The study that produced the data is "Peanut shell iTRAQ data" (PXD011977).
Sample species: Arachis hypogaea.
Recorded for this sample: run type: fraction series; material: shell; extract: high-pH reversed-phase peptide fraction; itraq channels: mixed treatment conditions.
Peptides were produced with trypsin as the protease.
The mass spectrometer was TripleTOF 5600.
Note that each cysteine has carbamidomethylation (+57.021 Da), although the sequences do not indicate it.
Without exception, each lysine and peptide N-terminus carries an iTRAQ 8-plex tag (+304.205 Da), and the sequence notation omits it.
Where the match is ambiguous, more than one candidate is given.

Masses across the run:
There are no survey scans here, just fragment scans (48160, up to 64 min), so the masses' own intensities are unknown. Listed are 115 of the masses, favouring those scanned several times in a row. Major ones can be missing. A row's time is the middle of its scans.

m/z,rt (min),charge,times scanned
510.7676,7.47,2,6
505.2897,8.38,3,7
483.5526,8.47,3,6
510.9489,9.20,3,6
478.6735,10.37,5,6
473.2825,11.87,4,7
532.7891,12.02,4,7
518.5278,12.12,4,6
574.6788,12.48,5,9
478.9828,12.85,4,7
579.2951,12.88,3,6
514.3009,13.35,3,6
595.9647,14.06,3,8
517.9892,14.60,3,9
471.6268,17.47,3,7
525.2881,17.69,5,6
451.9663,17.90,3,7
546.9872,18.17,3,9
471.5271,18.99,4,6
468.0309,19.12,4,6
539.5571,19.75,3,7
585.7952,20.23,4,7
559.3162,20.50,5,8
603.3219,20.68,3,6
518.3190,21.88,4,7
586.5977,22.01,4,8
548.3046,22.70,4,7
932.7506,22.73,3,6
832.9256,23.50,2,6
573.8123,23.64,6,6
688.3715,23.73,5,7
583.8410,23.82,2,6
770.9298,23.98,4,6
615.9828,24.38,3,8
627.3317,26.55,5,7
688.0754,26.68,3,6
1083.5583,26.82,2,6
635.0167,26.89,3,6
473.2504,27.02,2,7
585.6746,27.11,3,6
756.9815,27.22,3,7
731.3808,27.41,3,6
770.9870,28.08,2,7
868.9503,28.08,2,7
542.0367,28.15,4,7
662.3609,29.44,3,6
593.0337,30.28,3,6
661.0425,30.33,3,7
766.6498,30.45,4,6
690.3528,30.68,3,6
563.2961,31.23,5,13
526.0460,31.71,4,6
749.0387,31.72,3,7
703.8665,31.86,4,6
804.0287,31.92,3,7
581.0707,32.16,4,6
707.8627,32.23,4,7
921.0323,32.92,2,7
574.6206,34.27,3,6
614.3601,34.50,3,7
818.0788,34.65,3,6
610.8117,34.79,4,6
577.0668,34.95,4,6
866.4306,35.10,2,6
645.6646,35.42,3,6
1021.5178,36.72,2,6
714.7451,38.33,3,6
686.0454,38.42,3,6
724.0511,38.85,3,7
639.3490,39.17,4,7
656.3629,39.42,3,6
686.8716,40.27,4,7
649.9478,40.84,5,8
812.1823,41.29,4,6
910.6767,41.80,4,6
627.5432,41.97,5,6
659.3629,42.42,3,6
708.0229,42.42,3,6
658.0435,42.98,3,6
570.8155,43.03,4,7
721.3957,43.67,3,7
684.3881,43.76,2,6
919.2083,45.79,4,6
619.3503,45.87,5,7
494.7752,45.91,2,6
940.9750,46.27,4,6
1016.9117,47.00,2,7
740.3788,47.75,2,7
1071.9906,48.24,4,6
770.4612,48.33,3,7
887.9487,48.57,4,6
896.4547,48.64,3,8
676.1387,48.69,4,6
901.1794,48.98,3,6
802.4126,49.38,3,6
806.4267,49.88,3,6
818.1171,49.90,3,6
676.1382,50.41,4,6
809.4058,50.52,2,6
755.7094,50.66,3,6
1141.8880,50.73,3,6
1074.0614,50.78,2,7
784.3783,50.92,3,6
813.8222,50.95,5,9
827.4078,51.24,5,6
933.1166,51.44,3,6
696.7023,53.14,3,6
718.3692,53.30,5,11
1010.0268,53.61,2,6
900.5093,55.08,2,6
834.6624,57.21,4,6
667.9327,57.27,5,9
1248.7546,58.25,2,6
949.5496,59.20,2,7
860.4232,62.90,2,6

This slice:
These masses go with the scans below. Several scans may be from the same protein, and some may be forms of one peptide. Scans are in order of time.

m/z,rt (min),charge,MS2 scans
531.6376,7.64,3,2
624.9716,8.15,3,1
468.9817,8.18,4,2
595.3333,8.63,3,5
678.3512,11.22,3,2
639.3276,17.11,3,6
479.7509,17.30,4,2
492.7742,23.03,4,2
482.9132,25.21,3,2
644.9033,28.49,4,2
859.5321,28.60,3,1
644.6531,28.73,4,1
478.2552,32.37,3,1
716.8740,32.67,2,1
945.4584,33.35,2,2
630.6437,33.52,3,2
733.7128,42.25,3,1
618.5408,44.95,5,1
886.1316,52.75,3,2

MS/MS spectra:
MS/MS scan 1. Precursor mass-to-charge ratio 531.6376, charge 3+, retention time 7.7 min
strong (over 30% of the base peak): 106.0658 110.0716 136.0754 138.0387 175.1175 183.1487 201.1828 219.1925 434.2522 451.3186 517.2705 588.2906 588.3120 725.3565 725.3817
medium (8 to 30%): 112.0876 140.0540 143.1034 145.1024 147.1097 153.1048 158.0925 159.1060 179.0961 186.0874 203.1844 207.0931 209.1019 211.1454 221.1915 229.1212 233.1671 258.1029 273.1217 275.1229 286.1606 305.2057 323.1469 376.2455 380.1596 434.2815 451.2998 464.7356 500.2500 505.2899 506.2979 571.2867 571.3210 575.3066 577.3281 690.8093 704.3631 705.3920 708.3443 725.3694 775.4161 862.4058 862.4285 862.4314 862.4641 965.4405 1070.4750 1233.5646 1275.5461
Call: EHVEELTK, probability 95%
Peak assignments: 110.0716 [imm H]; 434.2522 [b1]; 451.3186 [y1]; 286.1606 [b2(2+)]; 571.3210 [b2]; 464.7356 [b5(2+)]

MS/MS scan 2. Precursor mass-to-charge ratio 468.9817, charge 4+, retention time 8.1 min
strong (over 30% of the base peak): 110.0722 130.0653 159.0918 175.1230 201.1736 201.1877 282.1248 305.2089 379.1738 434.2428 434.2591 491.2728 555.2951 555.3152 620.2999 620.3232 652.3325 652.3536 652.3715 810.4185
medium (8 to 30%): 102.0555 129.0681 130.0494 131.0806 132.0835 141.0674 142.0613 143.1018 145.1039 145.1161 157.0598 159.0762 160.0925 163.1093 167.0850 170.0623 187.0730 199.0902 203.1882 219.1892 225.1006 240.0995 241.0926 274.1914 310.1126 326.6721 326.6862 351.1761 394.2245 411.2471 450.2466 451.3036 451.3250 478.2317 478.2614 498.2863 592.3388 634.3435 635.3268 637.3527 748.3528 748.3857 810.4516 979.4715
Call: EGEQEWGTPGSHVR, probability 99%
Peak assignments: 159.0918 [imm W]; 652.3536 [y6]; 555.2951 [y5]; 434.2591 [b1]; 491.2728 [b2]; 175.1230 [y1]; 110.0722 [imm H]; 620.3232 [b3]; 810.4185 [y8]; 379.1738 [internal-PGSH]; 635.3268 [y6-17]; 498.2863 [y4]; 326.6862 [y6(2+)]; 274.1914 [y2]; 411.2471 [y3]; 102.0555 [imm E]; 592.3388 [a3]; 979.4715 [y9-17]; 394.2245 [y3-17]; 748.3857 [b4]; 634.3435 [y6-18]

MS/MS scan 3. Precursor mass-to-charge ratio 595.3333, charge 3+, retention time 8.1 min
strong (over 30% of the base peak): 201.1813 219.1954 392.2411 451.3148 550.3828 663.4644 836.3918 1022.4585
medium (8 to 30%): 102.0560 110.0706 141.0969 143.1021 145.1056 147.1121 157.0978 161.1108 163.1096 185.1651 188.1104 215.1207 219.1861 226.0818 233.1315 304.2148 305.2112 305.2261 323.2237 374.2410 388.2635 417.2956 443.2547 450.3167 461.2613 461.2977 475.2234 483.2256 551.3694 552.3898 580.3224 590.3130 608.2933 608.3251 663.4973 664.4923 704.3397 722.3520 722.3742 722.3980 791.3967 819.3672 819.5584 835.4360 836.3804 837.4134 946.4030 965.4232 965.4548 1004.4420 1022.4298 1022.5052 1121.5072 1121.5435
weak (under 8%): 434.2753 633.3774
Call: SSENNEGVIVK, probability 99%
Peak assignments: 451.3148 [y1]; 1022.4585 [b7]; 550.3828 [y2]; 663.4644 [y3]; 392.2411 [b1]; 836.3918 [b5]; 819.5584 [y5]; 722.3520 [b4]; 608.3251 [b3]; 1121.5435 [b8]; 1004.4420 [b7-18]; 305.2112 [tag ion]; 461.2613 [b2-18]; 157.0978 [internal-GV]; 580.3224 [a3]; 819.3672 [b5-17]; 590.3130 [b3-18]; 965.4548 [b6]; 704.3397 [b4-18]

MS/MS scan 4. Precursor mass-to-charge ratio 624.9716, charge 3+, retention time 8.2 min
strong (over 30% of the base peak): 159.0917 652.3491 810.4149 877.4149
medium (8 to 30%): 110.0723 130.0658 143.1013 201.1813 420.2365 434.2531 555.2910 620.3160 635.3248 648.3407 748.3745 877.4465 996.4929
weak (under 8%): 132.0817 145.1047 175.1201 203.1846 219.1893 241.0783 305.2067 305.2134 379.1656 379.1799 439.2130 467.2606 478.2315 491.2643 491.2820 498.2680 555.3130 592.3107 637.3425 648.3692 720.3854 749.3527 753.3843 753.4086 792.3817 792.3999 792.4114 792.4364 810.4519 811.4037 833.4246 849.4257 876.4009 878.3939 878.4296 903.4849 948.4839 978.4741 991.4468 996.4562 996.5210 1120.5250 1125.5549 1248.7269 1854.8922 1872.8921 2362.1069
Same neutral mass as scan 2, in a different charge state and at about the same time. Shared peaks include that scan's b1, b2, b3, b4, y1, y5, y6 and y8.
Call: EGEQEWGTPGSHVR, probability 99%
Peak assignments: 652.3491 [y6]; 159.0917 [imm W]; 877.4149 [b5]; 810.4149 [y8]; 434.2531 [b1]; 748.3745 [b4]; 620.3160 [b3]; 110.0723 [imm H]; 996.4929 [y9]; 555.2910 [y5]; 635.3248 [y6-17]; 792.4114 [y8-18]; 175.1201 [y1]; 753.4086 [y7]; 305.2134 [tag ion]; 491.2820 [b2]; 849.4257 [a5]; 1120.5250 [b7]; 978.4741 [y9-18]; 1125.5549 [y10]

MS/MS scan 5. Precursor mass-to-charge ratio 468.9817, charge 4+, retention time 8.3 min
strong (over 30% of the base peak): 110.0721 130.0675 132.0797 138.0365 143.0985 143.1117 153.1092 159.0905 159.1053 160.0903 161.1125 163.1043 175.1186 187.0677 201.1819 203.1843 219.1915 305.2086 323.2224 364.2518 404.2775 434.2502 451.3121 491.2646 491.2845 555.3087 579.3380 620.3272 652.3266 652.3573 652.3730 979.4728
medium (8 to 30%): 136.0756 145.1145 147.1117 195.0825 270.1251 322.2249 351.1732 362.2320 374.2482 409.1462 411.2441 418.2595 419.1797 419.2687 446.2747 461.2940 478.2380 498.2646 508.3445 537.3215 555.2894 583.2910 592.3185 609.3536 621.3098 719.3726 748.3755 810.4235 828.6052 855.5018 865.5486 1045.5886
The same precursor as scan 2 and at about the same time. Recurring here: that scan's b2, b3, b4, y1, y3, y5, y6 and y8.
Call: EGEQEWGTPGSHVR, probability 99%
Peak assignments: 110.0721 [imm H]; 652.3573 [y6]; 175.1186 [y1]; 555.3087 [y5]; 434.2502 [b1]; 159.0905 [imm W]; 491.2845 [b2]; 620.3272 [b3]; 979.4728 [y9-17]; 748.3755 [b4]; 411.2441 [y3]; 592.3185 [a3]; 810.4235 [y8]

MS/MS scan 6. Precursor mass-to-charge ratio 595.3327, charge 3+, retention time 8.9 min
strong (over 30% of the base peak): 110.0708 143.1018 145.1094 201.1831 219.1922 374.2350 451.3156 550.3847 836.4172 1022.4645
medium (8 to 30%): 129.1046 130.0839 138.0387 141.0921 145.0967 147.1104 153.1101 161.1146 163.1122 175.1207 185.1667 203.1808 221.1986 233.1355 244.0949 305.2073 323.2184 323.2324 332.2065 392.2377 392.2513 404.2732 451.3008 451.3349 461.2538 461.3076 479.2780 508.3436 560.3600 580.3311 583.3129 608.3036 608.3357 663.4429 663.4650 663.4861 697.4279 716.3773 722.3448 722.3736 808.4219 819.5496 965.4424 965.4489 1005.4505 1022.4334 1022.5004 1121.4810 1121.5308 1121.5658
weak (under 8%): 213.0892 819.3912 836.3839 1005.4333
Same precursor as scan 3. Shared peaks include scan 3's b1, b6, b7, b8, y1, y2, y3 and y5.
Call: SSENNEGVIVK, probability 99%
Peak assignments: 550.3847 [y2]; 451.3156 [y1]; 1022.4645 [b7]; 836.4172 [b5]; 663.4650 [y3]; 392.2513 [b1]; 1121.5308 [b8]; 819.5496 [y5]; 722.3736 [b4]; 1005.4505 [b7-17]; 479.2780 [b2]; 580.3311 [a3]; 965.4489 [b6]; 819.3912 [b5-17]

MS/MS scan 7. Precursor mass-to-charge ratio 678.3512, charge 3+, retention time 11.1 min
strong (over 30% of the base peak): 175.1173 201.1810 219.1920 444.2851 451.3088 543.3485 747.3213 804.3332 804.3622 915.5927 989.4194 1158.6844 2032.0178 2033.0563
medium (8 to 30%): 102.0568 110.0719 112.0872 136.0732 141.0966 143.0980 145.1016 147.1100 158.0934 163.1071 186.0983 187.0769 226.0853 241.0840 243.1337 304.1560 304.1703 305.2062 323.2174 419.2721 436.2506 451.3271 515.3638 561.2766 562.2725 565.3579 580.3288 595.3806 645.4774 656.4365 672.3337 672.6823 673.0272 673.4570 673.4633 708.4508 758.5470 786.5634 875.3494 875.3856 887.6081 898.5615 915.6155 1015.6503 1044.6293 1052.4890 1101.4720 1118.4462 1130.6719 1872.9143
Call: RVLLEENAGGEQEER, probability 99%
Peak assignments: 2033.0563 [parent]; 1158.6844 [b7]; 804.3622 [y7]; 747.3213 [y6]; 915.5927 [b5]; 543.3485 [b2-17]; 989.4194 [y9]; 175.1173 [y1]; 1044.6293 [b6]; 645.4774 [a3]; 158.0934 [y1-17]; 875.3856 [y8]; 304.1560 [y2]; 656.4365 [b3-17]; 786.5634 [b4]; 758.5470 [a4]; 112.0872 [imm R-17]; 672.6823 [parent-17(3+)]; 673.4633 [b3]; 898.5615 [b5-17]; 1130.6719 [a7]

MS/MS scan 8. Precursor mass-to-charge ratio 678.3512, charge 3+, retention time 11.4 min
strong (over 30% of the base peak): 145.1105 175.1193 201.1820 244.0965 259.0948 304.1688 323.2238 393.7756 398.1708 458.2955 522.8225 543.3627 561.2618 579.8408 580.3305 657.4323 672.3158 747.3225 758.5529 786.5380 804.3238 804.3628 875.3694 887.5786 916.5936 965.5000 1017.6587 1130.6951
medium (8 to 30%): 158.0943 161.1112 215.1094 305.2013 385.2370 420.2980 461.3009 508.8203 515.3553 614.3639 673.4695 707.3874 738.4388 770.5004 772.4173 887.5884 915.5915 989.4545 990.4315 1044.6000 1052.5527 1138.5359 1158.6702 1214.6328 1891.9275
The same precursor as scan 7 and at about the same time. Recurring here: scan 7's b3, b5, b7, y1, y6, y7 and y8.
Call: RVLLEENAGGEQEER, probability 99%
Peak assignments: 175.1193 [y1]; 804.3628 [y7]; 579.8408 [b7(2+)]; 747.3225 [y6]; 393.7756 [b4(2+)]; 543.3627 [b2-17]; 875.3694 [y8]; 522.8225 [b6(2+)]; 561.2618 [y4]; 458.2955 [b5(2+)]; 758.5529 [a4]; 786.5380 [b4]; 915.5915 [b5]; 158.0943 [y1-17]; 673.4695 [b3]; 1158.6702 [b7]

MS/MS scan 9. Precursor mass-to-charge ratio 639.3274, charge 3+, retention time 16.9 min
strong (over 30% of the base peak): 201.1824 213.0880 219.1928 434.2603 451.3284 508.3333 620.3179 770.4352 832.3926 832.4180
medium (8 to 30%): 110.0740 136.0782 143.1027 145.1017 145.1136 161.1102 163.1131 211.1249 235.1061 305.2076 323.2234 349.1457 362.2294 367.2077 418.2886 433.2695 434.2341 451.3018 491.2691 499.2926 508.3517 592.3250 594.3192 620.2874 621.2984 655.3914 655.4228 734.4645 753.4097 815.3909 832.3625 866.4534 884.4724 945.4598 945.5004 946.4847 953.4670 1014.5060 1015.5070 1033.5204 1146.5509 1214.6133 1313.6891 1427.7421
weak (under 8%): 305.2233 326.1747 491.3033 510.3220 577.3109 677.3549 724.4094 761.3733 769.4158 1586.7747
Call: EGEPDLSNN[Deamidated]FGK, probability 85%
Peak assignments: 508.3333 [y2]; 620.3179 [b3]; 832.3926 [b5]; 770.4352 [y4]; 434.2603 [b1]; 884.4724 [y5]; 592.3250 [a3]; 491.2691 [b2]; 1146.5509 [b8]; 655.3914 [y3]; 945.5004 [b6]; 753.4097 [y4-17]; 434.2341 [y5-17(2+)]; 1014.5060 [b7-18]; 491.3033 [y2-17]

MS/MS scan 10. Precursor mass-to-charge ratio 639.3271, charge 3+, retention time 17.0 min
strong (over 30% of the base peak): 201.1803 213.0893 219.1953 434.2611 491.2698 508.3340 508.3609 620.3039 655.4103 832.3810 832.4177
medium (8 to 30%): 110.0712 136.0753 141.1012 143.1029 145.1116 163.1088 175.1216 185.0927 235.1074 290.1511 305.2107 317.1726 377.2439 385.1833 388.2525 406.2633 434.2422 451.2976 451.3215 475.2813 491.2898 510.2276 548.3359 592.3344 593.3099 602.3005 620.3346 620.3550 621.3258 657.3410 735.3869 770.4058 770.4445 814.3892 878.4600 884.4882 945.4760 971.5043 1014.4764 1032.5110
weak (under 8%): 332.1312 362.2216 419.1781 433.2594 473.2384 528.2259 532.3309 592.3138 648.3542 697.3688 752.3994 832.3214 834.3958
The same precursor as scan 9 and at about the same time. Recurring here: that scan's b1, b2, y2, y4 and y5.
Call: EGEPDLSNN[Deamidated]FGK, probability 90%; EGEPDLSN[Deamidated]NFGK, probability 10%
Same sequence; the site is what is uncertain.
Peak assignments for the first candidate: 508.3340 [y2]; 655.4103 [y3]; 434.2611 [b1]; 491.2698 [b2]; 305.2107 [tag ion]; 451.3215 [y1]; 592.3344 [a3]; 770.4445 [y4]; 814.3892 [b5-18]; 945.4760 [b6]; 1032.5110 [b7]; 884.4882 [y5]; 602.3005 [b3-18]; 406.2633 [a1]; 971.5043 [y6]

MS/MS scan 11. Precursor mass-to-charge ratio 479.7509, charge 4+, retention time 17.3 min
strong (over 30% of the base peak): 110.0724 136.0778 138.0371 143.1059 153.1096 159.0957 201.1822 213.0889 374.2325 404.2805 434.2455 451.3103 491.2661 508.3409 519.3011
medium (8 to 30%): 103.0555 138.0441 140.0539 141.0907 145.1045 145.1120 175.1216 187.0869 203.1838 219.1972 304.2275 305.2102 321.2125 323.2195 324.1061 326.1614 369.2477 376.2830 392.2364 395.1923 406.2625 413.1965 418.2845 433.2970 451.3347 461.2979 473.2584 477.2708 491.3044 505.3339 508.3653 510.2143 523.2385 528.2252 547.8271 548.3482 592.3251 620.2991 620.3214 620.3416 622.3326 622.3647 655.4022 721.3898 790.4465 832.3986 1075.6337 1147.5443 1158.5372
Call: EGEPDLSNNFGK as its M+1 isotope, probability 60%; EGEPDLSN[Deamidated]NFGK, probability 10%
The 1 Da shift has two readings: isotope or deamidation.
Peak assignments for the first candidate: 508.3409 [y2]; 451.3103 [y1]; 305.2102 [tag ion]; 491.3044 [y2-17]; 620.3214 [b3]; 832.3986 [b5]; 592.3251 [a3]; 406.2625 [a1]; 655.4022 [y3]; 473.2584 [b2-18]

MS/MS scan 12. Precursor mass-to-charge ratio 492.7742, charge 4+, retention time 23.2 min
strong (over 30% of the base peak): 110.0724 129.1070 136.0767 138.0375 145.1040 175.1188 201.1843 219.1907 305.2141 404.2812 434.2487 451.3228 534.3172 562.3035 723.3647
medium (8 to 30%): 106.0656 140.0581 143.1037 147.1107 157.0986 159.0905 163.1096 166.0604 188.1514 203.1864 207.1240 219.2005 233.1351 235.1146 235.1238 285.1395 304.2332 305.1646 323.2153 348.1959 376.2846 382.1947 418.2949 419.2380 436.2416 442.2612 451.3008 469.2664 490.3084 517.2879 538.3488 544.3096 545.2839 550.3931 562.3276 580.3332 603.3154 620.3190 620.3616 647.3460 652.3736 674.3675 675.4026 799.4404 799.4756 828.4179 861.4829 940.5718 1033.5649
Call: EGALM[Oxidation]LPHFNSK, probability 99%
Peak assignments: 451.3228 [y1]; 110.0724 [imm H]; 562.3035 [b3]; 434.2487 [b1]; 534.3172 [a3]; 675.4026 [b4]; 517.2879 [y6(2+)]; 1033.5649 [y6]; 544.3096 [b3-18]; 538.3488 [y2]; 647.3460 [y8(2+)]; 799.4756 [y4]

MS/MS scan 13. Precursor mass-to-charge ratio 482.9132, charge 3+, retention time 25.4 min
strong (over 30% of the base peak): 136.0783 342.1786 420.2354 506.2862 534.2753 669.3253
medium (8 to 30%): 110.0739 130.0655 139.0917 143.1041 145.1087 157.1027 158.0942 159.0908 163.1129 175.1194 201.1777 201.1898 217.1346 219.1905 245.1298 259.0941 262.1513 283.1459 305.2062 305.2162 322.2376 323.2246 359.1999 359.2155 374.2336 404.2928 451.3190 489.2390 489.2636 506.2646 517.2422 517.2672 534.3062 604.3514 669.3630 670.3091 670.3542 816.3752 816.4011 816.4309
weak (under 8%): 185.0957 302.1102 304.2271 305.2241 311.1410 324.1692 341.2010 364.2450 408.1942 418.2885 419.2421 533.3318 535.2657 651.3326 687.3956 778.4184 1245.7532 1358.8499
Call: N[Deamidated]NPFYFPSR, probability 99%
Peak assignments: 534.2753 [b2]; 669.3253 [y5]; 420.2354 [b1]; 136.0783 [imm Y]; 506.2862 [a2]; 342.1786 [y3-17]; 245.1298 [y4-17(2+)]; 359.1999 [y3]; 506.2646 [y4]; 175.1194 [y1]; 816.4011 [y6]; 517.2422 [b2-17]; 158.0942 [y1-17]; 489.2390 [y4-17]; 262.1513 [y2]; 778.4184 [b4]; 651.3326 [y5-18]

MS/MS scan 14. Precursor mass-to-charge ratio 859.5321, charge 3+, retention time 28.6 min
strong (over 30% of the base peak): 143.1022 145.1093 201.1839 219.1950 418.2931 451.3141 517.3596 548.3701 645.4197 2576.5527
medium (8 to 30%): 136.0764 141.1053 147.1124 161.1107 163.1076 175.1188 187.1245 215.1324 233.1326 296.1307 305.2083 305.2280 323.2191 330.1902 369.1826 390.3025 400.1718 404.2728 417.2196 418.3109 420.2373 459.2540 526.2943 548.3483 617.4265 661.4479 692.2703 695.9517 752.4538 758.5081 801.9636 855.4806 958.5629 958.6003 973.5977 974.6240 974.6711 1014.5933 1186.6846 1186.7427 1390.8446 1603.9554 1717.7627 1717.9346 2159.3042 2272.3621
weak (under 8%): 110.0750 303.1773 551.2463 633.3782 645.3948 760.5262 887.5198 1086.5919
Call: IVQIEAKPN[Deamidated]TLVLPK, probability 95%
Peak assignments: 548.3701 [y2]; 418.2931 [b1]; 517.3596 [b2]; 451.3141 [y1]; 645.4197 [b3]; 661.4479 [y3]; 1186.7427 [y8]; 758.5081 [b4]; 390.3025 [a1]; 974.6711 [y6]; 958.6003 [b6]; 695.9517 [b7(2+)]; 2159.3042 [y14]; 617.4265 [a3]; 760.5262 [y4]

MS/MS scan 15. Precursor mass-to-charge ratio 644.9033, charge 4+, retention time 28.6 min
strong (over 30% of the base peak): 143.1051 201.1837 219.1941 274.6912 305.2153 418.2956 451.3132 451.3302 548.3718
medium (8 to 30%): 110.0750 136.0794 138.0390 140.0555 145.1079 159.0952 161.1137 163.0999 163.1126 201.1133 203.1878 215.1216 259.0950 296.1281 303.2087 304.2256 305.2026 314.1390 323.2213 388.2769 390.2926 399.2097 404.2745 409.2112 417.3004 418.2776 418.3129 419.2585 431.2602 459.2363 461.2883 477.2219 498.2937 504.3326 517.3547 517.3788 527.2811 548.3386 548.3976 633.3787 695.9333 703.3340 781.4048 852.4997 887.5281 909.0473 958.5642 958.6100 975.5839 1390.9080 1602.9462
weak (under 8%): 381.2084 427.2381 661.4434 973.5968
Same neutral mass as scan 14, at another charge and at about the same time. Recurring here: that scan's b1, b2, y1, y2 and y3.
Call: IVQIEAKPN[Deamidated]TLVLPK, probability 90%
Peak assignments: 548.3718 [y2]; 418.2956 [b1]; 451.3132 [y1]; 274.6912 [y2(2+)]; 1390.9080 [b7]; 517.3547 [b2]; 958.5642 [b6]; 695.9333 [b7(2+)]; 852.4997 [b10(2+)]; 633.3787 [internal-EAK]; 909.0473 [b11(2+)]; 390.2926 [a1]; 887.5281 [b5]; 1602.9462 [b9]; 661.4434 [y3]

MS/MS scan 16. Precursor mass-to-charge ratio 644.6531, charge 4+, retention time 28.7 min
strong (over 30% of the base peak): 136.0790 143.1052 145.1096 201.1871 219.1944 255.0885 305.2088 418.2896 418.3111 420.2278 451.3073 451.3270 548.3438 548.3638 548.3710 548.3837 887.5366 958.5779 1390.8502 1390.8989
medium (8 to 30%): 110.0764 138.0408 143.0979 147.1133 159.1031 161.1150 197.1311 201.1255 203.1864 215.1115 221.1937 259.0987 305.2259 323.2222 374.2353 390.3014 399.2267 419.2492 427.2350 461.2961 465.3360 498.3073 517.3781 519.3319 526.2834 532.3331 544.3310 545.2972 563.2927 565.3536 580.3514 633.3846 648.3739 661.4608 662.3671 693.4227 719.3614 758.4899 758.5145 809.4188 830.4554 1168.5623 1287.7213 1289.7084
Against scan 14, the neutral mass is about 0.99 Da lighter. Shared peaks include that scan's b1, b4, y2 and y3.
Call: IVQIEAKPNTLVLPK, probability 98%
Peak assignments: 418.2896 [b1]; 451.3270 [y1]; 548.3710 [y2]; 1390.8989 [b7]; 958.5779 [b6]; 887.5366 [b5]; 661.4608 [y3]; 758.5145 [b4]; 390.3014 [a1]

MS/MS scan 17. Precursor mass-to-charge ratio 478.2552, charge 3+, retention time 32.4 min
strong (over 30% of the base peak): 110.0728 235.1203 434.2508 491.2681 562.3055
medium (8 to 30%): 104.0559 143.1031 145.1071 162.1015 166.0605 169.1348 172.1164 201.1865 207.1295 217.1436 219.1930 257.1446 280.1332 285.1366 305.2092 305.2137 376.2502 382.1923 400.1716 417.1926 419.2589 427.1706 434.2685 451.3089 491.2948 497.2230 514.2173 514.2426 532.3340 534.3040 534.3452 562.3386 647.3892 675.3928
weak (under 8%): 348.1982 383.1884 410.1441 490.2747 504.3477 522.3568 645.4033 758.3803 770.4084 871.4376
Against scan 12, this peptide measures about 535.32 Da lighter. Shared peaks include that scan's b1, b3 and b4.
Call: EGALMLPHFN, probability 98%
Peak assignments: 562.3055 [b3]; 491.2681 [b2]; 110.0728 [imm H]; 434.2508 [b1]; 514.2426 [y4]; 417.1926 [y3]; 675.3928 [b4]; 305.2092 [tag ion]; 497.2230 [y4-17]; 280.1332 [y2]; 348.1982 [internal-LPH]; 758.3803 [y6]; 871.4376 [y7]

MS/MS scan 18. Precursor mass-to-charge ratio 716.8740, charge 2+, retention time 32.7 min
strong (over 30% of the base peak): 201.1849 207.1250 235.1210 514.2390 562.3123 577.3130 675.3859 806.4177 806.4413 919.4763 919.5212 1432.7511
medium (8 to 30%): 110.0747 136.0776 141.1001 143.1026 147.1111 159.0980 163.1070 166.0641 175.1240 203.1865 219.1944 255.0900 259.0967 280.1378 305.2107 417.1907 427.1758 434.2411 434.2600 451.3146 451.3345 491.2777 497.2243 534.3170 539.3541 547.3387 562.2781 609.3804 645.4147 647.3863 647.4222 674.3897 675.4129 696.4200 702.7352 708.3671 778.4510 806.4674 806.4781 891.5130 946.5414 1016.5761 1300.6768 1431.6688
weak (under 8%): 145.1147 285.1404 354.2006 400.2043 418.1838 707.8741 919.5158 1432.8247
The same neutral mass as scan 17, at another charge and at about the same time. Recurring here: scan 17's b1, b2, b3, b4, y3 and y4.
Call: EGALMLPHFN, probability 99%
Peak assignments: 1432.7511 [parent]; 919.5212 [b6]; 675.3859 [b4]; 806.4413 [b5]; 514.2390 [y4]; 562.3123 [b3]; 577.3130 [b8(2+)]; 434.2600 [b1]; 491.2777 [b2]; 305.2107 [tag ion]; 1300.6768 [b9]; 534.3170 [a3]; 708.3671 [parent-17(2+)]; 417.1907 [y3]; 1016.5761 [b7]; 707.8741 [parent-18(2+)]

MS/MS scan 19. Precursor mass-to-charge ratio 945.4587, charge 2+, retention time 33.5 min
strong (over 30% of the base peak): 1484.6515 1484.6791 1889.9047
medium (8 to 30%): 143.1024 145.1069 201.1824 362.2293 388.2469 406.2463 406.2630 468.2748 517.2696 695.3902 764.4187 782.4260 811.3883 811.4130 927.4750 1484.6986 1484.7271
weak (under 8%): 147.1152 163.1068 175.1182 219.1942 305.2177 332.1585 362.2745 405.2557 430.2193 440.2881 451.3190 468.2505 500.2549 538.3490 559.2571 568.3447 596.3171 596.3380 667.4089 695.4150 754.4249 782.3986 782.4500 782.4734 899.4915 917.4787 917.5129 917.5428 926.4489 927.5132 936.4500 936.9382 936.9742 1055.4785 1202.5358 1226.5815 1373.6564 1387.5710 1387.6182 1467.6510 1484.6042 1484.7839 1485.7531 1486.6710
Call: TPGQFEDFFPASSR, probability 99%
Peak assignments: 1484.6791 [y13]; 406.2630 [b1]; 811.4130 [y7]; 517.2696 [y5]; 936.4500 [parent-18(2+)]; 926.4489 [y8]; 1387.6182 [y12]; 1202.5358 [y10]; 500.2549 [y5-17]; 936.9742 [parent-17(2+)]; 1055.4785 [y9]; 1373.6564 [b9]; 1467.6510 [y13-17]; 1226.5815 [b8]; 332.1585 [y3-17]; 175.1182 [y1]

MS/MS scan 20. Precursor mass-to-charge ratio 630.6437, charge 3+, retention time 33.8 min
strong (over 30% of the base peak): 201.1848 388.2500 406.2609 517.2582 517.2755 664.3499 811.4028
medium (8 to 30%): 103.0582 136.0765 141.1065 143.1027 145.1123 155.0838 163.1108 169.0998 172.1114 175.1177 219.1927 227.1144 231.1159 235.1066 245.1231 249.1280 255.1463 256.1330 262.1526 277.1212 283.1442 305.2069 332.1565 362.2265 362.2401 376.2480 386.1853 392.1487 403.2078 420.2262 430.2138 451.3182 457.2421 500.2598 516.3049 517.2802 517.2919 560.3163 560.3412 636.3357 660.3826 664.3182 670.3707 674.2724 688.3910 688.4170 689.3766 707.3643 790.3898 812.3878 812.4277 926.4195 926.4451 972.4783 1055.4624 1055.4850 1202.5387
Same neutral mass as scan 19, in a different charge state and at about the same time. The peaks in common include scan 19's b1, y1, y5, y7, y8, y9 and y10.
Call: TPGQFEDFFPASSR, probability 99%
Peak assignments: 517.2755 [y5]; 406.2609 [b1]; 664.3499 [y6]; 811.4028 [y7]; 283.1442 [internal-PGQ]; 420.2262 [y4]; 688.3910 [b4]; 175.1177 [y1]; 256.1330 [internal-PAS]; 926.4451 [y8]; 1055.4850 [y9]; 560.3412 [b3]; 1202.5387 [y10]; 245.1231 [y2-17]; 670.3707 [b4-18]; 332.1565 [y3-17]; 392.1487 [internal-FED]; 430.2138 [internal-PGQF]; 262.1526 [y2]

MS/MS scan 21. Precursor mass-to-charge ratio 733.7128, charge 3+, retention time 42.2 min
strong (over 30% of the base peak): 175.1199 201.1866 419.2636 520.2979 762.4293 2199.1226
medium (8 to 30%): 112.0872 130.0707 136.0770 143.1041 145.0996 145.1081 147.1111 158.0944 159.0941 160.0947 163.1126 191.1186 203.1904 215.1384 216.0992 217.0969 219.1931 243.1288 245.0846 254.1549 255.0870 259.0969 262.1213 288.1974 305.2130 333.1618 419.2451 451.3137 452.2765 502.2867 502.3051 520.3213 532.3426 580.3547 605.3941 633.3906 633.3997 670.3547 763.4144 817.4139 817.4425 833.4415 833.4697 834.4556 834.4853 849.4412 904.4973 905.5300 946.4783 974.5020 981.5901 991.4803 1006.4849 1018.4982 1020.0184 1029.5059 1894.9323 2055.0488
Call: NTLEAAFNAEFNEIRR, probability 99%
Peak assignments: 175.1199 [y1]; 762.4293 [b4]; 520.2979 [b2]; 419.2636 [b1]; 633.3906 [b3]; 305.2130 [tag ion]; 904.4973 [b6]; 817.4425 [y6-17]; 834.4556 [y6]; 946.4783 [y7-17]; 112.0872 [imm R-17]; 158.0944 [y1-17]; 502.2867 [b2-18]; 833.4697 [b5]; 670.3547 [y5-17]; 605.3941 [a3]

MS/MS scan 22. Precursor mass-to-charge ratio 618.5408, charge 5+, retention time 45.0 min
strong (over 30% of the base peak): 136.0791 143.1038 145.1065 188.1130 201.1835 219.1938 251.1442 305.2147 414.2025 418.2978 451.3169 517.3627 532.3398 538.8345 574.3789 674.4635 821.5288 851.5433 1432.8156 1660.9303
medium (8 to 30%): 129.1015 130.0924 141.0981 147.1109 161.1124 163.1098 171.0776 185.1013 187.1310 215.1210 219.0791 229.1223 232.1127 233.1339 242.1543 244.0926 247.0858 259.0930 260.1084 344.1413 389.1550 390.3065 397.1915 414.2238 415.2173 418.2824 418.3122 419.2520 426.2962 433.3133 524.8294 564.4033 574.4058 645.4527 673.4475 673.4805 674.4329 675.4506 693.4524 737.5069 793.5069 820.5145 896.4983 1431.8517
Call: KNPQLQDLDMMLTCVEIK, probability 99%
Peak assignments: 451.3169 [y1]; 1660.9303 [b9]; 851.5433 [b2]; 538.8345 [b4(2+)]; 1432.8156 [b7]; 564.4033 [y2]; 693.4524 [y3]; 896.4983 [b10(2+)]; 737.5069 [b1]

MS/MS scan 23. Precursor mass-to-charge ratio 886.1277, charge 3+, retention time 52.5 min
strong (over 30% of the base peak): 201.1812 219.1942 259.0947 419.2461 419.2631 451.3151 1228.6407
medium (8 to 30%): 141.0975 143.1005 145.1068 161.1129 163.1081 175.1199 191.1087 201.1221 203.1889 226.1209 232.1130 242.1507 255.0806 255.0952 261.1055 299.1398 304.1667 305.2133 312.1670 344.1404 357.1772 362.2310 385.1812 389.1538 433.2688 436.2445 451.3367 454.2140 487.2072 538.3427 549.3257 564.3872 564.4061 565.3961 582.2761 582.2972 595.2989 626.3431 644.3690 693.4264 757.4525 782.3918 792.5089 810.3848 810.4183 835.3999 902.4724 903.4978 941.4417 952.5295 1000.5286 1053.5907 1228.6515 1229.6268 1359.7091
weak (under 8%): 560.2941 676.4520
Relative to scan 22, the neutral mass is about 432.31 Da lighter. Recurring here: that scan's y1 and y2. Shifted by that mass: that scan's b7 to 1000.5286 (b6 here), b9 to 1228.6515 (b8 here).
Call: NPQLQDLDMMLTCVEIK, probability 99%
Peak assignments: 419.2631 [b1]; 451.3151 [y1]; 305.2133 [tag ion]; 644.3690 [b3]; 1000.5286 [b6]; 1053.5907 [y6]; 1359.7091 [b9]; 952.5295 [y5]; 757.4525 [b4]; 357.1772 [internal-LQD]; 564.4061 [y2]; 1228.6515 [b8]; 792.5089 [y4]

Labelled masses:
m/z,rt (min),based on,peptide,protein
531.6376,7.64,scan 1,EHVEELTK,"Allergen Ara h 1, clone P41B (P43238)"
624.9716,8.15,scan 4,EGEQEWGTPGSHVR,"Allergen Ara h 1, clone P41B (P43238)"
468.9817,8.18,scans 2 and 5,EGEQEWGTPGSHVR,"Allergen Ara h 1, clone P41B (P43238)"
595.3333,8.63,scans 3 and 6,SSENNEGVIVK,"Allergen Ara h 1, clone P41B (P43238)"
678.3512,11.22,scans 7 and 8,RVLLEENAGGEQEER,"Allergen Ara h 1, clone P41B (P43238)"
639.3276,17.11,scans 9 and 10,EGEPDLSNN[Deamidated]FGK (site uncertain),"Allergen Ara h 1, clone P41B (P43238)"
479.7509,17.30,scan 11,EGEPDLSNNFGK as its M+1 isotope (uncertain),"Allergen Ara h 1, clone P41B (P43238), if the peptide is right"
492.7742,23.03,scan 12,EGALM[Oxidation]LPHFNSK,"Allergen Ara h 1, clone P41B (P43238)"
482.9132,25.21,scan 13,N[Deamidated]NPFYFPSR,"Allergen Ara h 1, clone P41B (P43238)"
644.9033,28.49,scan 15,IVQIEAKPN[Deamidated]TLVLPK,"Allergen Ara h 1, clone P41B (P43238)"
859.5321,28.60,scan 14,IVQIEAKPN[Deamidated]TLVLPK,"Allergen Ara h 1, clone P41B (P43238)"
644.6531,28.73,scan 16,IVQIEAKPNTLVLPK,"Allergen Ara h 1, clone P41B (P43238)"
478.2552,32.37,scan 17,EGALMLPHFN,"Allergen Ara h 1, clone P41B (P43238)"
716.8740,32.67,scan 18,EGALMLPHFN,"Allergen Ara h 1, clone P41B (P43238)"
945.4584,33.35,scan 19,TPGQFEDFFPASSR,"Allergen Ara h 1, clone P41B (P43238)"
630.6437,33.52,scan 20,TPGQFEDFFPASSR,"Allergen Ara h 1, clone P41B (P43238)"
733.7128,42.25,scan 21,NTLEAAFNAEFNEIRR,"Allergen Ara h 1, clone P41B (P43238)"
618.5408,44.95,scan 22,KNPQLQDLDMMLTCVEIK,"Allergen Ara h 1, clone P41B (P43238)"
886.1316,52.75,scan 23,NPQLQDLDMMLTCVEIK,"Allergen Ara h 1, clone P41B (P43238)"

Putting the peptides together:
- Scans 1, 2, 3, 4, 5, 6, 7, 8, 9, 10, 12, 13, 14, 15, 16, 17, 18, 19, 20, 21, 22 and 23: 13 peptides of Allergen Ara h 1, clone P41B (P43238). These scans cover residues 153-166, 172-180, 214-228, 294-307, 319-348, 357-367, 371-378, 402-413 and 422-451 of its 626 residues. Scan 11 may belong here too.